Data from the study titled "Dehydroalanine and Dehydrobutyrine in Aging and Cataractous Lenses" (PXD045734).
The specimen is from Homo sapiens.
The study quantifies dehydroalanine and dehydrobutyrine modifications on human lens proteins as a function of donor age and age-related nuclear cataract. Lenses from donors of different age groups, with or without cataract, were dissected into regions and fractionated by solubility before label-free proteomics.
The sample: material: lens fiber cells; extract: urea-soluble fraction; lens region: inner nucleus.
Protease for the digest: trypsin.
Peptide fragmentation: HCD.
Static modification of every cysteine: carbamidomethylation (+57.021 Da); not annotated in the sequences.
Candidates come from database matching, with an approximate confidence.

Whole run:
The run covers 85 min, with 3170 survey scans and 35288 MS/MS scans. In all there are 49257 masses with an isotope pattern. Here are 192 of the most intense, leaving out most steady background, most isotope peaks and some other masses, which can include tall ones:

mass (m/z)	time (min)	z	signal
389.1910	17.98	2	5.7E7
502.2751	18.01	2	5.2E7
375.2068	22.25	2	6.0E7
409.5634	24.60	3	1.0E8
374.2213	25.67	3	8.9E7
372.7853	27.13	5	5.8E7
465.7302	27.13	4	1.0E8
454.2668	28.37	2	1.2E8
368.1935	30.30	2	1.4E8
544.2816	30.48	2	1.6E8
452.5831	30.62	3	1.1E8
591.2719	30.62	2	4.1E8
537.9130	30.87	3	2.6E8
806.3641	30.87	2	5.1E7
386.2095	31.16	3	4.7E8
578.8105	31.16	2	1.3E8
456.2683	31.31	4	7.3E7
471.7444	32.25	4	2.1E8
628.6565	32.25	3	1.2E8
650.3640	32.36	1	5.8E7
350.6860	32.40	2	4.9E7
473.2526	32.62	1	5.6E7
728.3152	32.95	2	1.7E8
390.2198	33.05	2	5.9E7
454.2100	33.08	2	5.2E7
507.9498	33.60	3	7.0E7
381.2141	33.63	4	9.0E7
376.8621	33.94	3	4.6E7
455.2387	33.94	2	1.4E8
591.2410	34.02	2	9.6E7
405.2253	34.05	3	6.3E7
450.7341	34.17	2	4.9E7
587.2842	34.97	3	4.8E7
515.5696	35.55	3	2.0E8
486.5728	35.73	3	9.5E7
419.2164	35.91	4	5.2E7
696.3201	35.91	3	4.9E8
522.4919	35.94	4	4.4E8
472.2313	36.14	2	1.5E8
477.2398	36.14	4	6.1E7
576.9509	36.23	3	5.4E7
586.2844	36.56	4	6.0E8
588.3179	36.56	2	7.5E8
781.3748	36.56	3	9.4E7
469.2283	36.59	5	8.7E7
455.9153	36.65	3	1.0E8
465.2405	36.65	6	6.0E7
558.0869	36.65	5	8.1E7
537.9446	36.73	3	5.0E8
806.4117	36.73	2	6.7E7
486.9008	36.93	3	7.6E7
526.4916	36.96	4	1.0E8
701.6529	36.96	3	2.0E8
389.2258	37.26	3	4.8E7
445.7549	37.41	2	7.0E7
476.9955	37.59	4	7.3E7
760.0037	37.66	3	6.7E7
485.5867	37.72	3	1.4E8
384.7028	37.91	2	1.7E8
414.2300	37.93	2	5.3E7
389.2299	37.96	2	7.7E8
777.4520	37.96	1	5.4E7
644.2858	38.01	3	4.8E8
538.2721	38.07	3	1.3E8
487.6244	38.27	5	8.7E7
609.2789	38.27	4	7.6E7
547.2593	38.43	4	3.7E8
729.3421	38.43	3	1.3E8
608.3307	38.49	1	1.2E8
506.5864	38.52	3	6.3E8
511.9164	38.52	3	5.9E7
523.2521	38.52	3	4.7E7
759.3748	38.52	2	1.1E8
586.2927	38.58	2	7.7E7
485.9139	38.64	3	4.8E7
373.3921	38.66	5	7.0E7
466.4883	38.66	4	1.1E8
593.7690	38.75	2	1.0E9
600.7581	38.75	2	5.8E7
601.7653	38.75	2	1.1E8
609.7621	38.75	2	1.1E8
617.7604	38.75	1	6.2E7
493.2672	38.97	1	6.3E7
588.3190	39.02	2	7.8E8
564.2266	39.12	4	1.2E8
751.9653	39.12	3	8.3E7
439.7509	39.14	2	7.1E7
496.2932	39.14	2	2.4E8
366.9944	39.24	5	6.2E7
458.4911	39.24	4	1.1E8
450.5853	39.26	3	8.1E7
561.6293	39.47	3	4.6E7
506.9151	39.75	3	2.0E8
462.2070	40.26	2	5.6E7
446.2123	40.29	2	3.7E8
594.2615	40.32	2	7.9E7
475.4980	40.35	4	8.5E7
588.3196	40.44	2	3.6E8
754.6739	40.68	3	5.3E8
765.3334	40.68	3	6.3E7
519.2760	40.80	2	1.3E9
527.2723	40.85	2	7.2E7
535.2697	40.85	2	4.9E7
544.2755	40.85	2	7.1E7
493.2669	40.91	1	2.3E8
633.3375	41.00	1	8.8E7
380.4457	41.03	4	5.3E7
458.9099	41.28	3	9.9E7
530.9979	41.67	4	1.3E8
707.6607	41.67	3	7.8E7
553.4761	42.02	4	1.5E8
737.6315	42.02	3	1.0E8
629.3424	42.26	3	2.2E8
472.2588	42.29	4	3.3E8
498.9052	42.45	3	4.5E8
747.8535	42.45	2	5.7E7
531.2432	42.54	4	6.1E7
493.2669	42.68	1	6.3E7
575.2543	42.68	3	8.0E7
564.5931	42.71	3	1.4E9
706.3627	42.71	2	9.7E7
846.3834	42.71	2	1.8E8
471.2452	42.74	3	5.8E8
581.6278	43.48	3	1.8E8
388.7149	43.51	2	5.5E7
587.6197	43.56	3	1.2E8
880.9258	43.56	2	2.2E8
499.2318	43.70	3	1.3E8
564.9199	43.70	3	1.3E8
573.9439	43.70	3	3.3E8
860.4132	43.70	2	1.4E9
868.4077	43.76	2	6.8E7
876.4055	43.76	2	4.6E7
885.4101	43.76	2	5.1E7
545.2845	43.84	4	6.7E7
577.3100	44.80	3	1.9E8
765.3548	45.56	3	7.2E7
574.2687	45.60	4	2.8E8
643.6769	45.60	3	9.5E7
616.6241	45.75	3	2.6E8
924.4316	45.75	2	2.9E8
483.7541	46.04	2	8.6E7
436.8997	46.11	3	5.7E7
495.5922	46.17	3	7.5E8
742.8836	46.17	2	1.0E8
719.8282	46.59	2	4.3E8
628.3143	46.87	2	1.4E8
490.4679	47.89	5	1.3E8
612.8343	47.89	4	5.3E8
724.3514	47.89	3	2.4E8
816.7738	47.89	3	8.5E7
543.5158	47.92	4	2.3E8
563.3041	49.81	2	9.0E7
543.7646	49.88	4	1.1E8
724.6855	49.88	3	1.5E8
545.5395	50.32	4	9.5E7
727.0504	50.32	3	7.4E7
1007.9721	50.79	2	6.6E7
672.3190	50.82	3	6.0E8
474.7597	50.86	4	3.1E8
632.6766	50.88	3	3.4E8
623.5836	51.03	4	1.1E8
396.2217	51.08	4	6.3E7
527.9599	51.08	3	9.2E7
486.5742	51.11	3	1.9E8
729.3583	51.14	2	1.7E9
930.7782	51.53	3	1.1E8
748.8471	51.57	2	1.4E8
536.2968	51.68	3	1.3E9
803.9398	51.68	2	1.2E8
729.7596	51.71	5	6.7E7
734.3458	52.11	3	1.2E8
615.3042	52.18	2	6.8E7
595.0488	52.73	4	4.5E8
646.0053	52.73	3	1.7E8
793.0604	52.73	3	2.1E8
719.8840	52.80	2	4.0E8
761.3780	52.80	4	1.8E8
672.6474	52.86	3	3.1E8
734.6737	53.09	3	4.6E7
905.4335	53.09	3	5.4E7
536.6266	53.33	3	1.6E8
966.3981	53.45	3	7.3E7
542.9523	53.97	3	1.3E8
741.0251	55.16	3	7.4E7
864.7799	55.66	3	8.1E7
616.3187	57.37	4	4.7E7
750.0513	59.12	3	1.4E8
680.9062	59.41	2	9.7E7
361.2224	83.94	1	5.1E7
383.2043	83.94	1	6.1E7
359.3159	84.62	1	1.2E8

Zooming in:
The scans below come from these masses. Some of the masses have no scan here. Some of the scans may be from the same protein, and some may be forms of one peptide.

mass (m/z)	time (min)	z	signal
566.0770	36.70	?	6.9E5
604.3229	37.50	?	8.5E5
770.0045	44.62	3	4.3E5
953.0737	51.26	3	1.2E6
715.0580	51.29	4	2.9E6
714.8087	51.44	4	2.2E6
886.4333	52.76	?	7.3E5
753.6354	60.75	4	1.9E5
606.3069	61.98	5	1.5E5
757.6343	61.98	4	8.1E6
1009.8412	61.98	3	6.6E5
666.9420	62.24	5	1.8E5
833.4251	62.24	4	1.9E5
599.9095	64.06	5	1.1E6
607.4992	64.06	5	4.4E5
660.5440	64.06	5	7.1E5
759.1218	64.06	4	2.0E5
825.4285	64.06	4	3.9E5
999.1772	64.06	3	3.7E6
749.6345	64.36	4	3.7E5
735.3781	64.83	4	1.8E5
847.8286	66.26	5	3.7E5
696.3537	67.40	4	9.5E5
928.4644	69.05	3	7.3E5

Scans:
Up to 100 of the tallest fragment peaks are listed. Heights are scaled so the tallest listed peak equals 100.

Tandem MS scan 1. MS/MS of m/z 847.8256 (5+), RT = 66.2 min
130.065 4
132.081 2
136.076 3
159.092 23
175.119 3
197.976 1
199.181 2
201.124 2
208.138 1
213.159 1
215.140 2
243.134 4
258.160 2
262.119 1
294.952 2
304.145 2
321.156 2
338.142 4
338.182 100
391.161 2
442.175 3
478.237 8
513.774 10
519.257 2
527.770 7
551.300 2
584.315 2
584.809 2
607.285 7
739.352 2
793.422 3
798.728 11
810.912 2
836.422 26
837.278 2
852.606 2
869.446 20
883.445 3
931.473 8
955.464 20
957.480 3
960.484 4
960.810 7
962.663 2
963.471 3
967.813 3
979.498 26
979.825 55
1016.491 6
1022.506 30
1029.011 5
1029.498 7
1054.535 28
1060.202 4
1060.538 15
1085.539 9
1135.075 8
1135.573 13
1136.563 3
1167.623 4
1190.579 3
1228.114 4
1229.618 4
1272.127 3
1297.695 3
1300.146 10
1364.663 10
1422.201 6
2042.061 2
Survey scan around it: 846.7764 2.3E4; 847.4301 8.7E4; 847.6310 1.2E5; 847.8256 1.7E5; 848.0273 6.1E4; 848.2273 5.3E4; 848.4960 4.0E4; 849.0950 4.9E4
Best hit: FNEIHSLNVLEGSWVLYELSN(+0.98)YRGRQYLLMPGDYR picked at isotope +2
Assignment confidence: 45%
Other contenders: FNEIHSLNVLEGSWVLYELSNYRGRQYLLMPGDYR picked at isotope +3 25%; FNEIHSLNVLEGSWVLYELSNYRGRQ(+0.98)YLLMPGDYR picked at isotope +2 15%
A deamidated peptide is hard to tell from a heavier isotope of the unmodified one.
Source protein: Gamma-crystallin D (CRYGD, P07320)
Ions assigned for the first candidate: y(1) at 175.119; y(2) at 338.182; y(5) at 607.285; y(5)^2+ at 304.145; y(23)^3+ at 960.810; y(24)^3+ at 979.825; y(26)^3+ at 1060.538; b(2) at 262.119; b(3) at 391.161; b(5)^2+ at 321.156; b(8) at 955.464; b(8)^2+ at 478.237; b(9) at 1054.535; b(9)^2+ at 527.770; b(10) at 1167.623; b(10)^2+ at 584.315; b(9)-NH3^2+ at 519.257; int. SL at 201.124; int. VL at 213.159; int. EI-CO at 215.140; int. EI at 243.134; immonium Y at 136.076; immonium W at 159.092

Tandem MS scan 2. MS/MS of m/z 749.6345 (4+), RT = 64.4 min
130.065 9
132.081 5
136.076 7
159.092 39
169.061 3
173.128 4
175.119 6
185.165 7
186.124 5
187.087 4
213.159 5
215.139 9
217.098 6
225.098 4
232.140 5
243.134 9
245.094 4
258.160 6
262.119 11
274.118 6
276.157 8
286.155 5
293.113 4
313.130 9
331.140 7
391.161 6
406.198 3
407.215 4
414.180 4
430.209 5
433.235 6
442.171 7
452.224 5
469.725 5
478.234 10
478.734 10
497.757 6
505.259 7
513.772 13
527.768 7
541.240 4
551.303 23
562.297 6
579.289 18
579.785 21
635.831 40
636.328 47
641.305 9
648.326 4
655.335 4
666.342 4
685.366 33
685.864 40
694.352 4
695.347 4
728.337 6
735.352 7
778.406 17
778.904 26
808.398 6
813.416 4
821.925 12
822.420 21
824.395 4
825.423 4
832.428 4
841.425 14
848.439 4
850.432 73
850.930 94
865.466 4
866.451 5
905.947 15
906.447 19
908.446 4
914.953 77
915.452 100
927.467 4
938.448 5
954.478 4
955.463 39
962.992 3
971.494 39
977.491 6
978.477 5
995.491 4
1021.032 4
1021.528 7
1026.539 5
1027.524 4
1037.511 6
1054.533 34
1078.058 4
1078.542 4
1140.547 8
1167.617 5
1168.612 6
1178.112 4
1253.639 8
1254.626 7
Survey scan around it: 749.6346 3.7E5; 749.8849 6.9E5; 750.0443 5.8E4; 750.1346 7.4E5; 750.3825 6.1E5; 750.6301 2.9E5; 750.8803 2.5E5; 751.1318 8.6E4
Best hit: FNEIHSLNVLEGSWVLYELSNYRGR
Assignment confidence: 99%
Other contenders: -
Source protein: Gamma-crystallin D (CRYGD, P07320)
Ions assigned: y(1) at 175.119; y(2) at 232.140; y(4) at 551.303; y(4)^2+ at 276.157; y(7) at 865.466; y(7)^2+ at 433.235; y(8)^2+ at 497.757; y(9)^2+ at 579.289; y(10)^2+ at 635.831; y(11)^2+ at 685.366; y(12)^2+ at 778.406; y(13)^2+ at 821.925; y(14)^2+ at 850.432; y(15)^2+ at 914.953; y(16)^2+ at 971.494; y(17)^2+ at 1021.032; y(18)^2+ at 1078.058; y(20)^2+ at 1178.112; b(2) at 262.119; b(3) at 391.161; b(5) at 641.305; b(6) at 728.337; b(7) at 841.425; b(8) at 955.463; b(8)^2+ at 478.234; b(9) at 1054.533; b(9)^2+ at 527.768; b(10) at 1167.617; y(5)-NH3 at 648.326; y(6)-NH3 at 735.352; y(7)-NH3 at 848.439; y(9)-NH3 at 1140.547; y(10)-NH3 at 1253.639; y(15)-H2O^2+ at 905.947; y(15)-NH3^2+ at 906.447; b(2)-NH3 at 245.094; b(7)-NH3 at 824.395; b(8)-NH3^2+ at 469.725; b(9)-NH3 at 1037.511; a(8) at 927.467; a(9) at 1026.539; int. VL-CO at 185.165; int. VL at 213.159; int. EI-CO at 215.139; int. HS at 225.098; int. EI at 243.134; int. WV-CO at 258.160; int. SW at 274.118; int. WV at 286.155; int. YE at 293.113; int. GSW-H2O at 313.130; int. GSW at 331.140; int. LYE at 406.198; int. GSWV at 430.209; int. HSLN at 452.224; immonium Y at 136.076; immonium W at 159.092; b(8)^2+ isotope at 478.734; y(9)^2+ isotope at 579.785; y(10)^2+ isotope at 636.328; y(11)^2+ isotope at 685.864; y(12)^2+ isotope at 778.904; y(13)^2+ isotope at 822.420; y(14)^2+ isotope at 850.930; y(15)^2+ isotope at 915.452; y(17)^2+ isotope at 1021.528; b(10) isotope at 1168.612

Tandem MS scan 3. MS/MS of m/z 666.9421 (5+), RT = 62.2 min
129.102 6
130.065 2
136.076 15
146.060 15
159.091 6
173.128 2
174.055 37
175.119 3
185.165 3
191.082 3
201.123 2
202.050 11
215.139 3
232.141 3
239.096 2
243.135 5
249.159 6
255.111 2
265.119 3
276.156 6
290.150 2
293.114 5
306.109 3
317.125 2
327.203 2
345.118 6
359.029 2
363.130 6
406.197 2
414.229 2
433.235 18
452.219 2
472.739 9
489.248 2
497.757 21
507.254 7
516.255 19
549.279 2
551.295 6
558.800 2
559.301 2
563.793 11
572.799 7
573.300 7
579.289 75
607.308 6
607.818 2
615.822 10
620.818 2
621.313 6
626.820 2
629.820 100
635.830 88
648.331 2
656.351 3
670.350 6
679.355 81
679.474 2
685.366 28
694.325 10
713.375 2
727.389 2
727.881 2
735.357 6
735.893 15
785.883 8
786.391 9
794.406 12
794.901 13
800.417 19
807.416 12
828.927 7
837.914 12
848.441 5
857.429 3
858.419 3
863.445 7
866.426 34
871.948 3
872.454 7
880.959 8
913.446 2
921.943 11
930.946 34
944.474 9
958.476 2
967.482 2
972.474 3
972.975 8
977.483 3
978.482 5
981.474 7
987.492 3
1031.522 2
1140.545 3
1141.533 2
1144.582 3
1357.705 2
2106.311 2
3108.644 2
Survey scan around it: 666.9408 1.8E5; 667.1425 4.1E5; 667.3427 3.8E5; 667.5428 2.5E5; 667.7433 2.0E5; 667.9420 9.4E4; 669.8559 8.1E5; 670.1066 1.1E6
Relative to scan 2, this peptide measures about 335.17 Da heavier. The peaks in common include that scan's y(1), y(2), y(4)^2+, y(7)^2+, y(8)^2+, y(9)^2+, y(10)^2+ and y(11)^2+.
Best hit: FRFNEIHSLNVLEGSW(+31.99)VLYELSNYRGR
Assignment confidence: 90%
Other contenders: -
Source protein: Gamma-crystallin D (CRYGD, P07320)
Ions assigned: y(1) at 175.119; y(2) at 232.141; y(4)^2+ at 276.156; y(7)^2+ at 433.235; y(8)^2+ at 497.757; y(9)^2+ at 579.289; y(10)^2+ at 635.830; y(11)^2+ at 685.366; y(12)^2+ at 794.406; y(13)^2+ at 837.914; y(14)^2+ at 866.426; y(15)^2+ at 930.946; y(16)^2+ at 987.492; b(5) at 694.325; b(6) at 807.416; b(7) at 944.474; b(7)^2+ at 472.739; b(8)^2+ at 516.255; b(9) at 1144.582; b(9)^2+ at 572.799; b(10)^2+ at 629.820; b(11) at 1357.705; b(11)^2+ at 679.355; b(12)^2+ at 735.893; b(13)^2+ at 800.417; b(14)^2+ at 828.927; b(16)^2+ at 981.474; y(6)-NH3 at 735.357; y(7)-NH3 at 848.441; y(8)-NH3 at 977.483; y(8)-NH3^2+ at 489.248; y(9)-NH3 at 1140.545; y(10)-H2O^2+ at 626.820; y(12)-NH3^2+ at 785.883; y(14)-H2O^2+ at 857.429; y(15)-H2O^2+ at 921.943; y(16)-H2O^2+ at 978.482; b(8)-H2O^2+ at 507.254; b(9)-H2O^2+ at 563.793; b(10)-H2O^2+ at 620.818; b(10)-NH3^2+ at 621.313; b(11)-H2O^2+ at 670.350; b(12)-NH3^2+ at 727.389; b(15)-H2O^2+ at 863.445; b(16)-H2O^2+ at 972.474; b(16)-NH3^2+ at 972.975; int. SL-CO at 173.128; int. SL at 201.123; int. EI-CO at 215.139; int. EI at 243.135; int. YE-CO at 265.119; int. YE at 293.114; int. SW(+31.99) at 306.109; int. LNV at 327.203; int. GSW(+31.99)-H2O at 345.118; int. GSW(+31.99) at 363.130; int. LYE at 406.197; immonium Y at 136.076; immonium W at 159.091; b(9)^2+ isotope at 573.300; y(12)-NH3^2+ isotope at 786.391; y(12)^2+ isotope at 794.901

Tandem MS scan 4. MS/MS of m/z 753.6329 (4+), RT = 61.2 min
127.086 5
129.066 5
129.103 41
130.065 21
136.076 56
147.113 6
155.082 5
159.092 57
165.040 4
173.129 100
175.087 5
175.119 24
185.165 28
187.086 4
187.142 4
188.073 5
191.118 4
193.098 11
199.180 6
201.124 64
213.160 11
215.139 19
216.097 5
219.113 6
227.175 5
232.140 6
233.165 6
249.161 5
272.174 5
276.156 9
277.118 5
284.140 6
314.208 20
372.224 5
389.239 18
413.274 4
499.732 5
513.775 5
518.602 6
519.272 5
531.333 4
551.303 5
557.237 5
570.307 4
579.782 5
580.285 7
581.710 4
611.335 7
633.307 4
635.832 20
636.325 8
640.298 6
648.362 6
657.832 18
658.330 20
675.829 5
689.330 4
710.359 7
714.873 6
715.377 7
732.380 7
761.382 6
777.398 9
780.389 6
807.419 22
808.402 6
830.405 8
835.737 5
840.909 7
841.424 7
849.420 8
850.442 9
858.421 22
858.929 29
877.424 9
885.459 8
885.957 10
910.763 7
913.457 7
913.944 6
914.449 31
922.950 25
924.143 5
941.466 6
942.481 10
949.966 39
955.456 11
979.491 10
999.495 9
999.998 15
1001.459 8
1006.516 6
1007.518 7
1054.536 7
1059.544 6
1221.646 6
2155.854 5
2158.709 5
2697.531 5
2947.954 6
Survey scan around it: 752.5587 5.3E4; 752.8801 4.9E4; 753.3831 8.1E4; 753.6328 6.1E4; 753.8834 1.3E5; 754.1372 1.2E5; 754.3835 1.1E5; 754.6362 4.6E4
Best hit: FNEIHSLNVLEGSW(+15.99)VLYELSNYRGR
Assignment confidence: 35%
Other contenders: other 65%
Source protein: Gamma-crystallin D (CRYGD, P07320), if the peptide is right
Ions assigned: y(1) at 175.119; y(2) at 232.140; y(4) at 551.303; y(4)^2+ at 276.156; y(10)^2+ at 635.832; y(14)^2+ at 858.421; y(15)^2+ at 922.950; y(16)^2+ at 979.491; b(7) at 841.424; b(8) at 955.456; b(9) at 1054.536; y(12)-H2O^2+ at 777.398; y(14)-H2O^2+ at 849.420; y(15)-H2O^2+ at 913.944; y(15)-NH3^2+ at 914.449; immonium Y at 136.076; immonium W at 159.092; y(14)^2+ isotope at 858.929

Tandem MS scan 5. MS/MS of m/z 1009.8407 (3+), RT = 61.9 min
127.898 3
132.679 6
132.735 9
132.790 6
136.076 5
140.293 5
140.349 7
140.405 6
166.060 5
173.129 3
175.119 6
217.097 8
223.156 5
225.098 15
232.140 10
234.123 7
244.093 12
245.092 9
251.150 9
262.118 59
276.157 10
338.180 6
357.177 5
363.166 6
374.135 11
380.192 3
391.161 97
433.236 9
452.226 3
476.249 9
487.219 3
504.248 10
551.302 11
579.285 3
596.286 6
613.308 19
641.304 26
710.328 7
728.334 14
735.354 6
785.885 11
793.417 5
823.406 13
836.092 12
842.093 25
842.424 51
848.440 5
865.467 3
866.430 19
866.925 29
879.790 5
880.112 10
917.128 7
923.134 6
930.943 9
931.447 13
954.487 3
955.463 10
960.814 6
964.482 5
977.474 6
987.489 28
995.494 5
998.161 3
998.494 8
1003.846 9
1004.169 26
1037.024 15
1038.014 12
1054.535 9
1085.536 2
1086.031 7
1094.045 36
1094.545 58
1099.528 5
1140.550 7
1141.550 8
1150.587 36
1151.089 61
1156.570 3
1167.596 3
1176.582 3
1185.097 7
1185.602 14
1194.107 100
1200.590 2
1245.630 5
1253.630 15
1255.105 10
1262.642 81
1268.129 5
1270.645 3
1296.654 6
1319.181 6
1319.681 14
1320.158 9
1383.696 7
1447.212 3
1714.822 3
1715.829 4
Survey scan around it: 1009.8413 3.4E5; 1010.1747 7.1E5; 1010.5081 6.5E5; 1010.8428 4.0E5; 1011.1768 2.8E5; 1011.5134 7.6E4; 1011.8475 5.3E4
Against scan 2, this peptide measures about 31.99 Da heavier. Shared peaks include that scan's b(9), y(1), y(2), y(4), y(4)^2+, y(7), y(7)^2+ and y(9)^2+. Shifted by that mass, divided by the ion's charge: that scan's y(14)^2+ to 866.430, y(15)^2+ to 930.943, y(16)^2+ to 987.489, y(17)^2+ to 1037.024, y(18)^2+ to 1094.045.
Best hit: FNEIHSLNVLEGSW(+31.99)VLYELSNYRGR
Assignment confidence: 85%
Other contenders: other 15%
Source protein: Gamma-crystallin D (CRYGD, P07320)
Ions assigned: y(1) at 175.119; y(2) at 232.140; y(4) at 551.302; y(4)^2+ at 276.157; y(7) at 865.467; y(7)^2+ at 433.236; y(9)^2+ at 579.285; y(10) at 1270.645; y(14)^2+ at 866.430; y(15)^2+ at 930.943; y(16)^2+ at 987.489; y(17)^2+ at 1037.024; y(18)^2+ at 1094.045; y(19)^2+ at 1150.587; y(20)^2+ at 1194.107; y(21)^2+ at 1262.642; y(22)^2+ at 1319.181; y(22)^3+ at 879.790; y(23)^2+ at 1383.696; y(24)^3+ at 960.814; b(2) at 262.118; b(3) at 391.161; b(4) at 504.248; b(5) at 641.304; b(6) at 728.334; b(8) at 955.463; b(9) at 1054.535; b(11) at 1296.654; y(6)-NH3 at 735.354; y(7)-NH3 at 848.440; y(8)-NH3 at 977.474; y(9)-NH3 at 1140.550; y(10)-NH3 at 1253.630; y(12)-NH3^2+ at 785.885; y(14)-NH3 at 1714.822; y(18)-NH3^2+ at 1085.536; y(20)-H2O^2+ at 1185.097; y(20)-NH3^2+ at 1185.602; b(2)-NH3 at 245.092; b(3)-NH3 at 374.135; b(4)-NH3 at 487.219; b(6)-H2O at 710.328; b(7)-H2O at 823.406; a(2) at 234.123; a(3) at 363.166; a(4) at 476.249; a(5) at 613.308; parent-H2O^3+ at 1003.846; parent-NH3^3+ at 1004.169; int. IH-CO at 223.156; int. HS at 225.098; int. NE at 244.093; int. IH at 251.150; int. IHS at 338.180; int. NEI at 357.177; int. EIH at 380.192; int. HSLN at 452.226; immonium Y at 136.076; y(14)^2+ isotope at 866.925; y(15)^2+ isotope at 931.447; y(18)^2+ isotope at 1094.545; y(9)-NH3 isotope at 1141.550; y(19)^2+ isotope at 1151.089; y(22)^2+ isotope at 1319.681; y(14)-NH3 isotope at 1715.829

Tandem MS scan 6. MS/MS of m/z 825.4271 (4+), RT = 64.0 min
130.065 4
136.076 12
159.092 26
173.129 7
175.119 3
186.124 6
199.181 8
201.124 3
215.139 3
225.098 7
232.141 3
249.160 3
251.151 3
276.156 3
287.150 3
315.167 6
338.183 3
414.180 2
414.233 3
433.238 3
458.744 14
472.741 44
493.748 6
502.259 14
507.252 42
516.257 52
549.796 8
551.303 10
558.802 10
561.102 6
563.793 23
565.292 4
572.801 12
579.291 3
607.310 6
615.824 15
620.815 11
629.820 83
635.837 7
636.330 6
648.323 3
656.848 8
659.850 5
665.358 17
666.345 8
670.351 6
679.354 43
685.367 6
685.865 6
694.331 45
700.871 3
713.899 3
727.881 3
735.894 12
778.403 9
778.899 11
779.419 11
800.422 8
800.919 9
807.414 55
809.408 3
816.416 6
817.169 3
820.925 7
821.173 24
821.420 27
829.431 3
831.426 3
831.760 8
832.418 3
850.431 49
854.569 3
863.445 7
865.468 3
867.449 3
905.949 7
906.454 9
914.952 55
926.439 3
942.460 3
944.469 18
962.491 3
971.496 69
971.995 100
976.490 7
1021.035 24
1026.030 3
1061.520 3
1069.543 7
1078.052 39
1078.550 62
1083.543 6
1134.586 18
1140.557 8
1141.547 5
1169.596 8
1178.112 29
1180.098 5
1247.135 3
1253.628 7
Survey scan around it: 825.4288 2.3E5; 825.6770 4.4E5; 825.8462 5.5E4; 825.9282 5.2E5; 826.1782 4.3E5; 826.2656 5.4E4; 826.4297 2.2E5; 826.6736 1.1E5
Against scan 3, the neutral mass is about 31.99 Da lighter. Shared peaks include that scan's b(13)^2+, y(1), y(2), y(4)^2+, y(7)^2+, y(9)^2+, y(10)^2+ and y(11)^2+. Moved by the same mass, divided by the ion's charge: scan 3's y(12)^2+ to 778.403, y(14)^2+ to 850.431, y(15)^2+ to 914.952, y(16)^2+ to 971.496.
Best hit: FRFNEIHSLNVLEGSWVLYELSNYRGR
Assignment confidence: 99%
Other contenders: -
Source protein: Gamma-crystallin D (CRYGD, P07320)
Ions assigned: y(1) at 175.119; y(2) at 232.141; y(4) at 551.303; y(4)^2+ at 276.156; y(5) at 665.358; y(7) at 865.468; y(7)^2+ at 433.238; y(9)^2+ at 579.291; y(10)^2+ at 635.837; y(11)^2+ at 685.367; y(12)^2+ at 778.403; y(14)^2+ at 850.431; y(15)^2+ at 914.952; y(16)^2+ at 971.496; y(17)^2+ at 1021.035; y(18)^2+ at 1078.052; y(19)^2+ at 1134.586; y(20)^2+ at 1178.112; y(21)^3+ at 831.426; b(4) at 565.292; b(5) at 694.331; b(6) at 807.414; b(7) at 944.469; b(7)^2+ at 472.741; b(8)^2+ at 516.257; b(9)^2+ at 572.801; b(10)^2+ at 629.820; b(11)^2+ at 679.354; b(12)^2+ at 735.894; b(13)^2+ at 800.422; y(5)-NH3 at 648.323; y(8)-H2O at 976.490; y(9)-NH3 at 1140.557; y(10)-NH3 at 1253.628; y(15)-H2O^2+ at 905.949; y(15)-NH3^2+ at 906.454; y(16)-H2O^2+ at 962.491; y(18)-NH3^2+ at 1069.543; y(20)-NH3^2+ at 1169.596; b(2)-NH3 at 287.150; b(8)-H2O^2+ at 507.252; b(9)-H2O^2+ at 563.793; b(10)-H2O^2+ at 620.815; b(11)-H2O^2+ at 670.351; b(15)-H2O^2+ at 863.445; a(6) at 779.419; parent-H2O^4+ at 820.925; parent-NH3^4+ at 821.173; int. SL-CO at 173.129; int. SL at 201.124; int. HS at 225.098; int. IH at 251.151; int. SLN at 315.167; int. IHS at 338.183; int. SLNV at 414.233; immonium Y at 136.076; immonium W at 159.092; y(11)^2+ isotope at 685.865; y(12)^2+ isotope at 778.899; b(13)^2+ isotope at 800.919; parent-NH3^4+ isotope at 821.420; y(21)^3+ isotope at 831.760; y(16)^2+ isotope at 971.995; y(18)^2+ isotope at 1078.550

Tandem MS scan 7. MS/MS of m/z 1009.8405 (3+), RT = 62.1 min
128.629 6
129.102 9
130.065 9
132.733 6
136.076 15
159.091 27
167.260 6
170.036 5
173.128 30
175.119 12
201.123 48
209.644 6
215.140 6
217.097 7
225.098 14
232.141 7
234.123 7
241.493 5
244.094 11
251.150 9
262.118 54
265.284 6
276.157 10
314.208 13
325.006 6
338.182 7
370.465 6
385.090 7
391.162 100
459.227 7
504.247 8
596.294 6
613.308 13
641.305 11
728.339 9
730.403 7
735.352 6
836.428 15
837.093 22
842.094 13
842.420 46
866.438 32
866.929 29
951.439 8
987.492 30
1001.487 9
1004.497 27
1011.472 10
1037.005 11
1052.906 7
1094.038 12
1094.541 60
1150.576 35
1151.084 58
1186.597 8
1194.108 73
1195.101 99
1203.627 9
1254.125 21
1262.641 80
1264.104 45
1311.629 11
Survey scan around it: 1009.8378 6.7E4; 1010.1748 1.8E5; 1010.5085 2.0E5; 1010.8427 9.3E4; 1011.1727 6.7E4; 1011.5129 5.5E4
The same precursor as scan 5 and at about the same time. Shared peaks include that scan's y(2), y(4)^2+, y(14)^2+, y(16)^2+, y(18)^2+, y(19)^2+, y(20)^2+ and y(21)^2+.
Best hit: FNEIHSLNVLEGSW(+31.99)VLYELSNYRGR
Assignment confidence: 75%
Other contenders: other 25%
Source protein: Gamma-crystallin D (CRYGD, P07320), if the peptide is right
Ions assigned: y(1) at 175.119; y(2) at 232.141; y(4)^2+ at 276.157; y(14)^2+ at 866.438; y(16)^2+ at 987.492; y(18)^2+ at 1094.038; y(19)^2+ at 1150.576; y(20)^2+ at 1194.108; y(21)^2+ at 1262.641; b(2) at 262.118; b(3) at 391.162; b(4) at 504.247; b(5) at 641.305; b(6) at 728.339; y(6)-NH3 at 735.352; y(21)-NH3^2+ at 1254.125; b(22)-H2O^2+ at 1311.629; a(2) at 234.123; a(5) at 613.308; int. SL-CO at 173.128; int. SL at 201.123; int. HS at 225.098; int. NE at 244.094; int. IH at 251.150; int. IHS at 338.182; immonium Y at 136.076; immonium W at 159.091; y(19)^2+ isotope at 1151.084

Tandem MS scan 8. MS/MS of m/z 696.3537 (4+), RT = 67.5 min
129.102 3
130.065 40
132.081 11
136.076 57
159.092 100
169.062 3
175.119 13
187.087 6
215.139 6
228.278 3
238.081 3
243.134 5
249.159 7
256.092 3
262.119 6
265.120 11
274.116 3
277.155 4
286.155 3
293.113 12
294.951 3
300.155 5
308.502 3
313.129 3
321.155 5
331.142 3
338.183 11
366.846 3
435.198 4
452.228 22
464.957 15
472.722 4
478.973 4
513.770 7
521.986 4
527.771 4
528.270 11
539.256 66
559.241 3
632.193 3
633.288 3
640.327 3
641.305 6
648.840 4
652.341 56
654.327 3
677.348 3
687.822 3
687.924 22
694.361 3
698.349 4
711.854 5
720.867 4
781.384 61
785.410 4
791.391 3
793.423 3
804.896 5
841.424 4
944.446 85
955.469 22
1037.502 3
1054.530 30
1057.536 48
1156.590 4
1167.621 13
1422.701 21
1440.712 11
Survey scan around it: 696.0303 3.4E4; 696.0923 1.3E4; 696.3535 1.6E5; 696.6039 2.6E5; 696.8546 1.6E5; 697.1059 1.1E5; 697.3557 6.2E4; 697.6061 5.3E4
Compared with scan 2, this peptide measures about 213.12 Da lighter. Shared peaks include that scan's b(2), b(5), b(7), b(8), b(9), b(9)^2+, b(10) and y(1). Shifted by that mass, divided by the ion's charge: scan 2's y(4) to 338.183 (y(2) here), y(7) to 652.341 (y(5) here), y(9)^2+ to 472.722 (y(7)^2+ here).
Best hit: FNEIHSLNVLEGSWVLYELSNYR
Assignment confidence: 99%
Other contenders: -
Source protein: Gamma-crystallin D (CRYGD, P07320)
Ions assigned: y(1) at 175.119; y(2) at 338.183; y(3) at 452.228; y(4) at 539.256; y(5) at 652.341; y(6) at 781.384; y(7) at 944.446; y(7)^2+ at 472.722; y(8) at 1057.536; y(9) at 1156.590; b(2) at 262.119; b(5) at 641.305; b(5)^2+ at 321.155; b(7) at 841.424; b(8) at 955.469; b(9) at 1054.530; b(9)^2+ at 527.771; b(10) at 1167.621; b(11)^2+ at 648.840; b(12)^2+ at 677.348; b(13) at 1440.712; b(13)^2+ at 720.867; y(3)-NH3 at 435.198; b(9)-NH3 at 1037.502; b(11)-NH3^2+ at 640.327; b(13)-H2O at 1422.701; b(13)-H2O^2+ at 711.854; b(14)-H2O^2+ at 804.896; int. EI-CO at 215.139; int. EI at 243.134; int. LY-CO at 249.159; int. YE-CO at 265.120; int. SW at 274.116; int. LY at 277.155; int. WV at 286.155; int. YE at 293.113; int. LEG at 300.155; int. GSW-H2O at 313.129; int. GSW at 331.142; immonium Y at 136.076; immonium W at 159.092

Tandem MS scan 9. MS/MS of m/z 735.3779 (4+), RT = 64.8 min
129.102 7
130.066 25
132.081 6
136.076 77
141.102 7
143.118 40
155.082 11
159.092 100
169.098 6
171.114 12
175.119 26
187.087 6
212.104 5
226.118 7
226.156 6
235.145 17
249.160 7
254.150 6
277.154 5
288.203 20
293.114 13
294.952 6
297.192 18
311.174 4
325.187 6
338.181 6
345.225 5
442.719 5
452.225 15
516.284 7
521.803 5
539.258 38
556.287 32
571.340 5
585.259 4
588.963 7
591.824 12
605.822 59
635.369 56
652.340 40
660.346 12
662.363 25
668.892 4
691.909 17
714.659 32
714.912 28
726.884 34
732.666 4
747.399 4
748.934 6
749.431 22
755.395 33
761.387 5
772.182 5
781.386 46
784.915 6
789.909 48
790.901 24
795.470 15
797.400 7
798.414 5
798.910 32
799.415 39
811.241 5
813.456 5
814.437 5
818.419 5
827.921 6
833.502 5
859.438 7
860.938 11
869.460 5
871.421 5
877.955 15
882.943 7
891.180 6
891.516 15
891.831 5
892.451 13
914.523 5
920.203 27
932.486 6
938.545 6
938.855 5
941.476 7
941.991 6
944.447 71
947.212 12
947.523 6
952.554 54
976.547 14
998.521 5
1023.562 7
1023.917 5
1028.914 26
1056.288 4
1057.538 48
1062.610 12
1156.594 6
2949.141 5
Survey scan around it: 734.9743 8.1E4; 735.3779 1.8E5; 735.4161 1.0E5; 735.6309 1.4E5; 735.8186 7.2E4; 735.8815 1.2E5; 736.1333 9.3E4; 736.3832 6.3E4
Relative to scan 8, this peptide measures about 156.10 Da heavier. The peaks in common include scan 8's y(2), y(3), y(4), y(5), y(6), y(7), y(8) and y(9). Moved by the same mass, divided by the ion's charge: that scan's b(5) to 797.400 (b(6) here), b(9)^2+ to 605.822 (b(10)^2+ here), b(11)^2+ to 726.884 (b(12)^2+ here), b(12)^2+ to 755.395 (b(13)^2+ here), b(13)^2+ to 798.910 (b(14)^2+ here).
Best hit: RFNEIHSLNVLEGSWVLYELSNYR
Assignment confidence: 99%
Other contenders: -
Source protein: Gamma-crystallin D (CRYGD, P07320)
Ions assigned: y(1) at 175.119; y(2) at 338.181; y(3) at 452.225; y(4) at 539.258; y(5) at 652.340; y(6) at 781.386; y(7) at 944.447; y(8) at 1057.538; y(9) at 1156.594; b(5) at 660.346; b(6) at 797.400; b(7)^2+ at 442.719; b(9)^2+ at 556.287; b(10)^2+ at 605.822; b(11)^2+ at 662.363; b(12)^2+ at 726.884; b(13)^2+ at 755.395; b(14)^2+ at 798.910; b(16)^2+ at 941.476; b(14)-H2O^2+ at 789.909; b(15)-H2O^2+ at 882.943; b(16)-H2O^2+ at 932.486; int. LY-CO at 249.160; int. LY at 277.154; int. YE at 293.114; immonium Y at 136.076; immonium W at 159.092; b(14)^2+ isotope at 799.415

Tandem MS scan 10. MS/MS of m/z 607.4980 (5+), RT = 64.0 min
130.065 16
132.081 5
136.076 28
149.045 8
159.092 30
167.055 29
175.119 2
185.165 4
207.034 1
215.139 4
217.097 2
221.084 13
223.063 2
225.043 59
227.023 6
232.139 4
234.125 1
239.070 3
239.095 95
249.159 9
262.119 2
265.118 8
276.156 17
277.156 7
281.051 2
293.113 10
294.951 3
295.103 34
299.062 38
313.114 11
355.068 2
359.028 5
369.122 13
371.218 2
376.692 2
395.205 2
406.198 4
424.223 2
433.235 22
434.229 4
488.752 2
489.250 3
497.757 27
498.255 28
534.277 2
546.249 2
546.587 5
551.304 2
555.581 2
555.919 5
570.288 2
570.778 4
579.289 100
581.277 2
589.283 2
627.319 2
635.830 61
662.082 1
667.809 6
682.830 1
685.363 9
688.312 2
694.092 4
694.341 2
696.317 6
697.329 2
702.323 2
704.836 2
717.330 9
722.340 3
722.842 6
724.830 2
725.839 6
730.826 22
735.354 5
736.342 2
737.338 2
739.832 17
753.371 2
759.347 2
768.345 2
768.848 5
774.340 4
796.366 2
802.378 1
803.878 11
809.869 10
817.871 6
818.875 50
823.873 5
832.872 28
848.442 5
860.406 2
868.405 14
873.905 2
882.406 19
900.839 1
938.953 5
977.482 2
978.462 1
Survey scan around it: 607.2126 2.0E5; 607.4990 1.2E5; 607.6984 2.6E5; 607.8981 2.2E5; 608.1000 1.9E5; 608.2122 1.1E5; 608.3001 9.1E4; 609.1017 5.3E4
Relative to scan 2, the neutral mass is about 37.94 Da heavier. Recurring here: scan 2's y(2), y(4), y(4)^2+, y(7)^2+, y(8)^2+, y(9)^2+, y(10)^2+ and y(11)^2+.
Best hit: FNEIHSLNVLEGSWVLYELSNYRGR and a calcium ion in place of two protons (+37.947 Da), position not fixed by the fragments
Assignment confidence: 90%
Other contenders: -
Source protein: Gamma-crystallin D (CRYGD, P07320)
Ions assigned: y(1) at 175.119; y(2) at 232.139; y(4) at 551.304; y(4)^2+ at 276.156; y(6)^2+ at 376.692; y(7)^2+ at 433.235; y(8)^2+ at 497.757; y(9)^2+ at 579.289; y(10)^2+ at 635.830; y(10)^3+ at 424.223; y(11)^2+ at 685.363; b(2) at 262.119; b(11)^2+ at 667.809; b(12)^2+ at 696.317; b(13)^2+ at 739.832; b(14)^2+ at 832.872; b(15)^2+ at 882.406; b(16)^2+ at 938.953; y(3)-NH3 at 371.218; y(4)-NH3 at 534.277; y(6)-NH3 at 735.354; y(7)-NH3 at 848.442; y(8)-NH3 at 977.482; y(8)-H2O^2+ at 488.752; y(9)-H2O^2+ at 570.288; y(9)-NH3^2+ at 570.778; y(10)-NH3^2+ at 627.319; b(13)-H2O^2+ at 730.826; b(14)-H2O^2+ at 823.873; a(2) at 234.125; int. LY-CO at 249.159; int. YE-CO at 265.118; int. LY at 277.156; int. YE at 293.113; int. LYE at 406.198; immonium Y at 136.076; immonium W at 159.092; y(8)-H2O^2+ isotope at 489.250; y(8)^2+ isotope at 498.255

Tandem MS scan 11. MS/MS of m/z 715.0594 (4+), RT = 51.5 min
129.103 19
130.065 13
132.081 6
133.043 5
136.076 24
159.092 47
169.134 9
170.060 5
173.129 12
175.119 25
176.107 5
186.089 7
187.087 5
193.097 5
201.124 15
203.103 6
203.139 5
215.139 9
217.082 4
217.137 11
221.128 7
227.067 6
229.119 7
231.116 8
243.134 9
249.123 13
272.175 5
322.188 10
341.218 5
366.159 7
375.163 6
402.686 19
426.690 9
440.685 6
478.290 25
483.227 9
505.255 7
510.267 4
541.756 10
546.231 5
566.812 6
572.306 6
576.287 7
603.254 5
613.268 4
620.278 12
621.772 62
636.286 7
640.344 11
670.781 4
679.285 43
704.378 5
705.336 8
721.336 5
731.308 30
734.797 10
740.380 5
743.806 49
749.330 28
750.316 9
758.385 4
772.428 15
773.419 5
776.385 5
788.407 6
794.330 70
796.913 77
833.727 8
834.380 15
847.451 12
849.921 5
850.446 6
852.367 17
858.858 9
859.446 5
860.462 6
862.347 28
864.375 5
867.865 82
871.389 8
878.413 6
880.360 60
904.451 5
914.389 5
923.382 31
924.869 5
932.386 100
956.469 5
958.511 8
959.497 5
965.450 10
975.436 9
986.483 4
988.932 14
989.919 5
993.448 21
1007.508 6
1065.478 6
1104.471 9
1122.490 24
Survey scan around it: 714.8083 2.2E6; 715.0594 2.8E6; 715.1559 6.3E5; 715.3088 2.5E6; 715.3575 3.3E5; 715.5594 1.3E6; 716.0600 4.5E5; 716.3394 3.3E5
Best hit: EDYRGQMIEFTEDCSCLQ(+0.98)DRFR picked at isotope +1
Assignment confidence: 90%
Other contenders: -
Source protein: Gamma-crystallin D (CRYGD, P07320)
Ions assigned: y(1) at 175.119; y(2) at 322.188; y(3) at 478.290; y(8)^2+ at 541.756; y(9)^2+ at 621.772; y(10)^2+ at 679.285; y(11)^2+ at 743.806; y(12)^2+ at 794.330; y(13)^2+ at 867.865; y(14)^2+ at 932.386; y(15)^2+ at 988.932; y(20)^3+ at 871.389; b(6)^2+ at 375.163; b(7) at 880.360; b(7)^2+ at 440.685; b(8) at 993.448; b(9) at 1122.490; y(4)-NH3 at 576.287; y(5)-NH3 at 705.336; y(8)-NH3 at 1065.478; y(11)-H2O^2+ at 734.797; y(13)-H2O^2+ at 858.858; y(14)-H2O^2+ at 923.382; b(2)-H2O at 227.067; b(4)-H2O at 546.231; b(5)-H2O at 603.254; b(6)-H2O at 731.308; b(6)-H2O^2+ at 366.159; b(7)-H2O at 862.347; b(8)-H2O at 975.436; b(9)-H2O at 1104.471; a(2) at 217.082; a(7) at 852.367; a(8) at 965.450; int. GQ at 186.089; int. IE-CO at 215.139; int. FT-CO at 221.128; int. IE at 243.134; int. FT at 249.123; int. YRGQ at 505.255; immonium C(cam) at 133.043; immonium Y at 136.076

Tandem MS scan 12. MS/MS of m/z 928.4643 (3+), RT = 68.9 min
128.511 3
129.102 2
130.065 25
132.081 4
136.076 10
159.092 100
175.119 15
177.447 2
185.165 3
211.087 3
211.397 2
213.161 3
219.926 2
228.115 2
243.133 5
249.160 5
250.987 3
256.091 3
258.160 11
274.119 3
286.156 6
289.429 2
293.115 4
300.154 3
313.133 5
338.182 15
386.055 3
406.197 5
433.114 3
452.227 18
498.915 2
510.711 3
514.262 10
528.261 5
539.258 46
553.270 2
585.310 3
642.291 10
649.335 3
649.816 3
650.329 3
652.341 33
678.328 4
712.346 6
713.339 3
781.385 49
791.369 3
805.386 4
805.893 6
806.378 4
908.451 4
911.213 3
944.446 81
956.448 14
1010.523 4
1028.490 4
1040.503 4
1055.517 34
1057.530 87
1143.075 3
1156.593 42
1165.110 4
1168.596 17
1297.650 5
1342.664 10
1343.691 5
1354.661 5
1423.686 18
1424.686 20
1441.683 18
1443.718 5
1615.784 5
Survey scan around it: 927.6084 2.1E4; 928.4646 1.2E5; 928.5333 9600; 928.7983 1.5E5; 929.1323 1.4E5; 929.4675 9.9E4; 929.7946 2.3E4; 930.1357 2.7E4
Against scan 8, this peptide measures about 0.99 Da heavier. Shared peaks include scan 8's y(2), y(3), y(4), y(5), y(6), y(7), y(8) and y(9). Moved by the same mass, divided by the ion's charge: scan 8's b(5) to 642.291, b(8) to 956.448, b(9) to 1055.517, b(9)^2+ to 528.261, b(10) to 1168.596.
Best hit: FN(+0.98)EIHSLNVLEGSWVLYELSNYR
Assignment confidence: 95%
Other contenders: -
Source protein: Gamma-crystallin D (CRYGD, P07320)
Ions assigned: y(1) at 175.119; y(2) at 338.182; y(3) at 452.227; y(4) at 539.258; y(5) at 652.341; y(6) at 781.385; y(7) at 944.446; y(8) at 1057.530; y(9) at 1156.593; y(10) at 1342.664; y(13) at 1615.784; b(5) at 642.291; b(8) at 956.448; b(9) at 1055.517; b(9)^2+ at 528.261; b(10) at 1168.596; b(11) at 1297.650; b(11)^2+ at 649.335; b(12) at 1354.661; b(13) at 1441.683; y(8)-NH3 at 1040.503; b(5)-NH3^2+ at 313.133; b(13)-H2O at 1423.686; b(13)-NH3 at 1424.686; b(13)-H2O^2+ at 712.346; b(14)-H2O^2+ at 805.386; int. VL-CO at 185.165; int. VL at 213.161; int. EI at 243.133; int. WV-CO at 258.160; int. SW at 274.119; int. WV at 286.156; int. YE at 293.115; int. LEG at 300.154; int. LYE at 406.197; immonium Y at 136.076; immonium W at 159.092; b(14)-H2O^2+ isotope at 805.893

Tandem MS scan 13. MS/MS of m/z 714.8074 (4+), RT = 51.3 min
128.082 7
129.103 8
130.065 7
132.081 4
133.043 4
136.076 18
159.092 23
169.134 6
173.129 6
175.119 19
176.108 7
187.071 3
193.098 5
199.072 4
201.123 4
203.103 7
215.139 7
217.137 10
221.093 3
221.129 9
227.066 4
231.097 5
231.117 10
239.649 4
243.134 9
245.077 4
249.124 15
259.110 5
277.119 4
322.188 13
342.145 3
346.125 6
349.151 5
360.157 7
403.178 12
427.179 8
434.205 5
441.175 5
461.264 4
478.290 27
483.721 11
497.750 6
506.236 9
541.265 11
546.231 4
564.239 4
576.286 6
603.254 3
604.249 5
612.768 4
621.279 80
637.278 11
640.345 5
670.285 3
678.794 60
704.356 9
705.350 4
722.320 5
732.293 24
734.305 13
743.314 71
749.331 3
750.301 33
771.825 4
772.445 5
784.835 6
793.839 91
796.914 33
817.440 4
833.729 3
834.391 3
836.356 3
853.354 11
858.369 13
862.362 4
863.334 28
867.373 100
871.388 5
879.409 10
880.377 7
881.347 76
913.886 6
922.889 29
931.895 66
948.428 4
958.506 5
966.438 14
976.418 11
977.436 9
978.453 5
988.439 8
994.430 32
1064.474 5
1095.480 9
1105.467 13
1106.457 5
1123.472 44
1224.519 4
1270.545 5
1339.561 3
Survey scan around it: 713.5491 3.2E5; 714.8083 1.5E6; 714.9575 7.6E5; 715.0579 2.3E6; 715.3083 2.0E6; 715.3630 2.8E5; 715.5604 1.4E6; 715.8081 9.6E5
Best hit: EDYRGQ(+0.98)MIEFTEDCSCLQDRFR
Assignment confidence: 99%
Other contenders: -
Source protein: Gamma-crystallin D (CRYGD, P07320)
Ions assigned: y(1) at 175.119; y(2) at 322.188; y(3) at 478.290; y(3)^2+ at 239.649; y(7)^2+ at 497.750; y(8)^2+ at 541.265; y(9)^2+ at 621.279; y(10)^2+ at 678.794; y(11)^2+ at 743.314; y(12)^2+ at 793.839; y(13)^2+ at 867.373; y(14)^2+ at 931.895; y(15)^2+ at 988.439; y(20)^3+ at 871.388; b(2) at 245.077; b(4) at 564.239; b(6) at 750.301; b(7) at 881.347; b(7)^2+ at 441.175; b(8) at 994.430; b(9) at 1123.472; b(10) at 1270.545; y(3)-NH3 at 461.264; y(4)-NH3 at 576.286; y(6)-NH3 at 817.440; y(9)-NH3 at 1224.519; y(9)-NH3^2+ at 612.768; y(10)-NH3 at 1339.561; y(10)-NH3^2+ at 670.285; y(11)-H2O^2+ at 734.305; y(12)-H2O^2+ at 784.835; y(13)-H2O^2+ at 858.369; y(14)-H2O^2+ at 922.889; b(2)-H2O at 227.066; b(4)-H2O at 546.231; b(5)-H2O at 603.254; b(6)-H2O at 732.293; b(7)-H2O at 863.334; b(8)-H2O at 976.418; b(9)-H2O at 1105.467; b(9)-NH3 at 1106.457; a(7) at 853.354; a(8) at 966.438; a(9) at 1095.480; int. GQ(+0.98) at 187.071; int. TE-CO at 203.103; int. IE-CO at 215.139; int. FT-CO at 221.129; int. TE at 231.097; int. IE at 243.134; int. FT at 249.124; int. EF-H2O at 259.110; int. EF at 277.119; int. TED at 346.125; int. YRGQ(+0.98) at 506.236; immonium C(cam) at 133.043; immonium Y at 136.076

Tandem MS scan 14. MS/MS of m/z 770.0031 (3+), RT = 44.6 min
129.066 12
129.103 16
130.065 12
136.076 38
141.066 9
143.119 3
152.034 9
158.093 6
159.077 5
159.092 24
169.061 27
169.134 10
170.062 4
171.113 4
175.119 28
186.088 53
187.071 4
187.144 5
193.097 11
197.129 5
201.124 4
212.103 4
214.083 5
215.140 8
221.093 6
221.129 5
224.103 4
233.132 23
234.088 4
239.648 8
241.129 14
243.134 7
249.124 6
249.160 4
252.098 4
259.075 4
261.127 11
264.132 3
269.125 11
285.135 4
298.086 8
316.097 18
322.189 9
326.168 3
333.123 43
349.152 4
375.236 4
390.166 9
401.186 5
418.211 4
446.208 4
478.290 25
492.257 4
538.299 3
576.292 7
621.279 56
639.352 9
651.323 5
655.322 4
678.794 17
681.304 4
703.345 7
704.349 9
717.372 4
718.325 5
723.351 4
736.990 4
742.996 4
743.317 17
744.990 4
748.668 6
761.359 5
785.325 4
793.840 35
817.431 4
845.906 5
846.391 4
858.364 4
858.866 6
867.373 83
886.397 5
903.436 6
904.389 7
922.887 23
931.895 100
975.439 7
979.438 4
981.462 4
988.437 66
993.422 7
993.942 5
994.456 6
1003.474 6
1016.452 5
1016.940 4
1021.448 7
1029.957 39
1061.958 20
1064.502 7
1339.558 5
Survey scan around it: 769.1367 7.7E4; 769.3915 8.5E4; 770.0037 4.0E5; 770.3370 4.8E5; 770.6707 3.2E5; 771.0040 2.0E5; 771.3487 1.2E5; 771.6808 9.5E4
Compared with scan 13, this peptide measures about 548.21 Da lighter. The peaks in common include scan 13's y(3)^2+, y(9)^2+, y(10)^2+, y(11)^2+, y(12)^2+, y(13)^2+, y(14)^2+ and y(15)^2+. Shifted by that mass: scan 13's b(8) to 446.208 (b(4) here).
Best hit: GQM(+15.99)IEFTEDCSCLQDRFR
Assignment confidence: 99%
Other contenders: -
Source protein: Gamma-crystallin D (CRYGD, P07320)
Ions assigned: y(1) at 175.119; y(2) at 322.189; y(3) at 478.290; y(3)^2+ at 239.648; y(9)^2+ at 621.279; y(10)^2+ at 678.794; y(11)^2+ at 743.317; y(12)^2+ at 793.840; y(13)^2+ at 867.373; y(14)^2+ at 931.895; y(15)^2+ at 988.437; y(16)^2+ at 1061.958; b(2) at 186.088; b(3) at 333.123; b(4) at 446.208; y(4)-NH3 at 576.292; y(5)-NH3 at 704.349; y(6)-NH3 at 817.431; y(8)-NH3 at 1064.502; y(10)-NH3 at 1339.558; y(12)-NH3^2+ at 785.325; y(13)-H2O^2+ at 858.364; y(13)-NH3^2+ at 858.866; y(14)-H2O^2+ at 922.887; y(15)-H2O^2+ at 979.438; y(16)-CH4SO^2+ at 1029.957; b(2)-NH3 at 169.061; b(3)-CH4SO at 269.125; b(3)-NH3 at 316.097; a(2) at 158.093; a(4) at 418.211; parent-CH4SO^3+ at 748.668; int. IE-CO at 215.140; int. FT-CO at 221.129; int. M(+15.99)I-CO at 233.132; int. IE at 243.134; int. FT at 249.124; int. M(+15.99)I at 261.127; b(2)-NH3 isotope at 170.062

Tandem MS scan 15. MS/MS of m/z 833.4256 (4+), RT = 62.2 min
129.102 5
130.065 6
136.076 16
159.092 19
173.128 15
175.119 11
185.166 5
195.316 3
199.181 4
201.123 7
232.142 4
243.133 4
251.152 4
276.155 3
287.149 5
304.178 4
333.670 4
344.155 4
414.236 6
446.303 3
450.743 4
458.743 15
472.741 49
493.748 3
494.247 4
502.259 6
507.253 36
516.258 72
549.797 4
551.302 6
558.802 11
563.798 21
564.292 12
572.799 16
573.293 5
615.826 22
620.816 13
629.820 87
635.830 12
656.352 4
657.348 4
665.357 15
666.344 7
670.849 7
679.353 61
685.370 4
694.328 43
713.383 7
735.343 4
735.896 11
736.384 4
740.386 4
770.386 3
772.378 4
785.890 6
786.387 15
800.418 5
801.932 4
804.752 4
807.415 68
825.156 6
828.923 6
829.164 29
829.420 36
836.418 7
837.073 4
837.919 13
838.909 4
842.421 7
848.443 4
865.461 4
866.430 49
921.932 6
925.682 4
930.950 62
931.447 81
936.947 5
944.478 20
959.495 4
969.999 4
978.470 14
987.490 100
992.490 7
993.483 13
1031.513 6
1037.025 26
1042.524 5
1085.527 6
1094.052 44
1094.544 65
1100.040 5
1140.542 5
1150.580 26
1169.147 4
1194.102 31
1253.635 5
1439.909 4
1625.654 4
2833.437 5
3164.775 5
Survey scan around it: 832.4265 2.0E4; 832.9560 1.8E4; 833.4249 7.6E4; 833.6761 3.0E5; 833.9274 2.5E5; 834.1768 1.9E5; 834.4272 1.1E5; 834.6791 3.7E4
Same neutral mass as scan 3, at another charge and at about the same time. Recurring here: that scan's y(2), y(4)^2+, y(10)^2+, y(11)^2+, y(13)^2+, y(14)^2+, y(15)^2+ and y(16)^2+.
Best hit: FRFNEIHSLNVLEGSW(+31.99)VLYELSNYRGR
Assignment confidence: 85%
Other contenders: other 15%
Source protein: Gamma-crystallin D (CRYGD, P07320)
Ions assigned: y(1) at 175.119; y(2) at 232.142; y(4) at 551.302; y(4)^2+ at 276.155; y(5) at 665.357; y(7) at 865.461; y(10)^2+ at 635.830; y(11)^2+ at 685.370; y(13)^2+ at 837.919; y(14)^2+ at 866.430; y(15)^2+ at 930.950; y(16)^2+ at 987.490; y(17)^2+ at 1037.025; y(18)^2+ at 1094.052; y(19)^2+ at 1150.580; y(20)^2+ at 1194.102; b(2) at 304.178; b(5) at 694.328; b(6) at 807.415; b(7) at 944.478; b(7)^2+ at 472.741; b(8) at 1031.513; b(8)^2+ at 516.258; b(9)^2+ at 572.799; b(10)^2+ at 629.820; b(11)^2+ at 679.353; b(12)^2+ at 735.896; b(13)^2+ at 800.418; b(14)^2+ at 828.923; y(6)-NH3 at 735.343; y(7)-NH3 at 848.443; y(9)-NH3 at 1140.542; y(10)-NH3 at 1253.635; y(12)-NH3^2+ at 785.890; y(15)-H2O^2+ at 921.932; y(16)-H2O^2+ at 978.470; y(18)-NH3^2+ at 1085.527; b(2)-NH3 at 287.149; b(8)-H2O^2+ at 507.253; b(9)-H2O^2+ at 563.798; b(9)-NH3^2+ at 564.292; b(10)-H2O^2+ at 620.816; b(11)-NH3^2+ at 670.849; parent-NH3^4+ at 829.164; int. SL-CO at 173.128; int. SL at 201.123; int. EI at 243.133; int. IH at 251.152; int. SLNV at 414.236; immonium Y at 136.076; immonium W at 159.092; parent-NH3^4+ isotope at 829.420; y(15)^2+ isotope at 931.447; y(18)^2+ isotope at 1094.544

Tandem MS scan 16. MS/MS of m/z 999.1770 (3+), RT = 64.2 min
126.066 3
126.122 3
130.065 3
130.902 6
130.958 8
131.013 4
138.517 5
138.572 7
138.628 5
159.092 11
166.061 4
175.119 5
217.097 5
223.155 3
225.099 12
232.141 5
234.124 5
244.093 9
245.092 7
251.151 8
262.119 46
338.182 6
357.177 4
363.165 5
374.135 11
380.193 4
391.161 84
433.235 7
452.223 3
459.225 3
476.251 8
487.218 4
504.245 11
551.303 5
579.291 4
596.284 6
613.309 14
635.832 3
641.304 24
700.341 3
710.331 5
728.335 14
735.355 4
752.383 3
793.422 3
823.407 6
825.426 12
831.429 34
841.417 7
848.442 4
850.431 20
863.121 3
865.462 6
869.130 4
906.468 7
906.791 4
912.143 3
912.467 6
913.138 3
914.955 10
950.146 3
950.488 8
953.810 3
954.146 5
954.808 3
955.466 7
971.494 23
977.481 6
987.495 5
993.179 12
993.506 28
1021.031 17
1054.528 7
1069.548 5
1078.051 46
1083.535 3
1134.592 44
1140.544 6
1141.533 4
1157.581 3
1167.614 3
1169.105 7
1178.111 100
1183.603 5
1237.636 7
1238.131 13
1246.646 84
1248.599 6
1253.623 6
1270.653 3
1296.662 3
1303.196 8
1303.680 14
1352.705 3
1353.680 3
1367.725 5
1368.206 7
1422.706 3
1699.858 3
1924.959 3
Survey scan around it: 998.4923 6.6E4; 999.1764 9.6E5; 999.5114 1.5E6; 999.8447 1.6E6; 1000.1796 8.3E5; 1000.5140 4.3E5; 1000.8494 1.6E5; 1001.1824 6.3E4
Same neutral mass as scan 2, at another charge and at about the same time. Recurring here: scan 2's y(9)^2+, y(10)^2+, y(14)^2+, y(15)^2+, y(16)^2+, y(17)^2+, y(18)^2+ and y(20)^2+.
Best hit: FNEIHSLNVLEGSWVLYELSNYRGR
Assignment confidence: 99%
Other contenders: -
Source protein: Gamma-crystallin D (CRYGD, P07320)
Ions assigned: y(1) at 175.119; y(2) at 232.141; y(4) at 551.303; y(6) at 752.383; y(7) at 865.462; y(7)^2+ at 433.235; y(9) at 1157.581; y(9)^2+ at 579.291; y(10) at 1270.653; y(10)^2+ at 635.832; y(14) at 1699.858; y(14)^2+ at 850.431; y(15)^2+ at 914.955; y(16)^2+ at 971.494; y(17)^2+ at 1021.031; y(18)^2+ at 1078.051; y(19)^2+ at 1134.592; y(20)^2+ at 1178.111; y(21)^2+ at 1246.646; y(22)^2+ at 1303.196; y(23)^3+ at 912.143; y(24)^3+ at 950.146; b(2) at 262.119; b(3) at 391.161; b(4) at 504.245; b(5) at 641.304; b(6) at 728.335; b(7) at 841.417; b(8) at 955.466; b(9) at 1054.528; b(10) at 1167.614; b(11) at 1296.662; b(12) at 1353.680; y(6)-NH3 at 735.355; y(7)-NH3 at 848.442; y(8)-NH3 at 977.481; y(9)-NH3 at 1140.544; y(10)-NH3 at 1253.623; y(11)-NH3 at 1352.705; y(16)-NH3 at 1924.959; y(18)-NH3^2+ at 1069.548; y(20)-H2O^2+ at 1169.105; y(21)-H2O^2+ at 1237.636; y(21)-NH3^2+ at 1238.131; b(2)-NH3 at 245.092; b(3)-NH3 at 374.135; b(4)-NH3 at 487.218; b(6)-H2O at 710.331; b(7)-H2O at 823.407; b(13)-H2O at 1422.706; a(2) at 234.124; a(3) at 363.165; a(4) at 476.251; a(5) at 613.309; a(6) at 700.341; parent-H2O^3+ at 993.179; parent-NH3^3+ at 993.506; int. IH-CO at 223.155; int. HS at 225.099; int. NE at 244.093; int. IH at 251.151; int. IHS at 338.182; int. NEI at 357.177; int. EIH at 380.193; int. HSLN at 452.223; immonium W at 159.092; y(24)^3+ isotope at 950.488

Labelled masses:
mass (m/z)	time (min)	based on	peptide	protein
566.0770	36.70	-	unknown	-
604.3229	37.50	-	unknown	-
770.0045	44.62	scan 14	GQM(+15.99)IEFTEDCSCLQDRFR	CRYGD
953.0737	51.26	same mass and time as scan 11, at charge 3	EDYRGQMIEFTEDCSCLQ(+0.98)DRFR picked at isotope +1	CRYGD
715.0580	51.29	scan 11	EDYRGQMIEFTEDCSCLQ(+0.98)DRFR picked at isotope +1	CRYGD
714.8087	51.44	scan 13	EDYRGQ(+0.98)MIEFTEDCSCLQDRFR	CRYGD
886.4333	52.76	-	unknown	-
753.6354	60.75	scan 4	FNEIHSLNVLEGSW(+15.99)VLYELSNYRGR (only a guess)	CRYGD, if the peptide is right
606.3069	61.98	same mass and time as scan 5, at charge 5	FNEIHSLNVLEGSW(+31.99)VLYELSNYRGR	CRYGD
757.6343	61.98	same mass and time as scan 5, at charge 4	FNEIHSLNVLEGSW(+31.99)VLYELSNYRGR	CRYGD
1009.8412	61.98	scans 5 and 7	FNEIHSLNVLEGSW(+31.99)VLYELSNYRGR	CRYGD
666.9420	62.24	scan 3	FRFNEIHSLNVLEGSW(+31.99)VLYELSNYRGR	CRYGD
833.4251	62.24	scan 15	FRFNEIHSLNVLEGSW(+31.99)VLYELSNYRGR	CRYGD
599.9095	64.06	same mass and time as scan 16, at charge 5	FNEIHSLNVLEGSWVLYELSNYRGR	CRYGD
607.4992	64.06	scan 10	FNEIHSLNVLEGSWVLYELSNYRGR + a calcium ion in place of two protons (+37.947 Da) (site open)	CRYGD
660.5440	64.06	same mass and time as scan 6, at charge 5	FRFNEIHSLNVLEGSWVLYELSNYRGR	CRYGD
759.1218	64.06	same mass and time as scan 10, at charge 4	FNEIHSLNVLEGSWVLYELSNYRGR + a calcium ion in place of two protons (+37.947 Da) (site open)	CRYGD
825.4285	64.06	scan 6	FRFNEIHSLNVLEGSWVLYELSNYRGR	CRYGD
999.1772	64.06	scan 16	FNEIHSLNVLEGSWVLYELSNYRGR	CRYGD
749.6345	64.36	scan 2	FNEIHSLNVLEGSWVLYELSNYRGR	CRYGD
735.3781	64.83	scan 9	RFNEIHSLNVLEGSWVLYELSNYR	CRYGD
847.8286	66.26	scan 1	FNEIHSLNVLEGSWVLYELSN(+0.98)YRGRQYLLMPGDYR picked at isotope +2 (uncertain)	CRYGD
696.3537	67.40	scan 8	FNEIHSLNVLEGSWVLYELSNYR	CRYGD
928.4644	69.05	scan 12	FN(+0.98)EIHSLNVLEGSWVLYELSNYR	CRYGD

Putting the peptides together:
- Scans 1, 2, 3, 5, 6, 8, 9, 10, 11, 12, 13, 14, 15 and 16: 7 peptides of Gamma-crystallin D (CRYGD, P07320). These scans cover residues 96-152 of its 174 residues. Scans 4 and 7 may belong here too.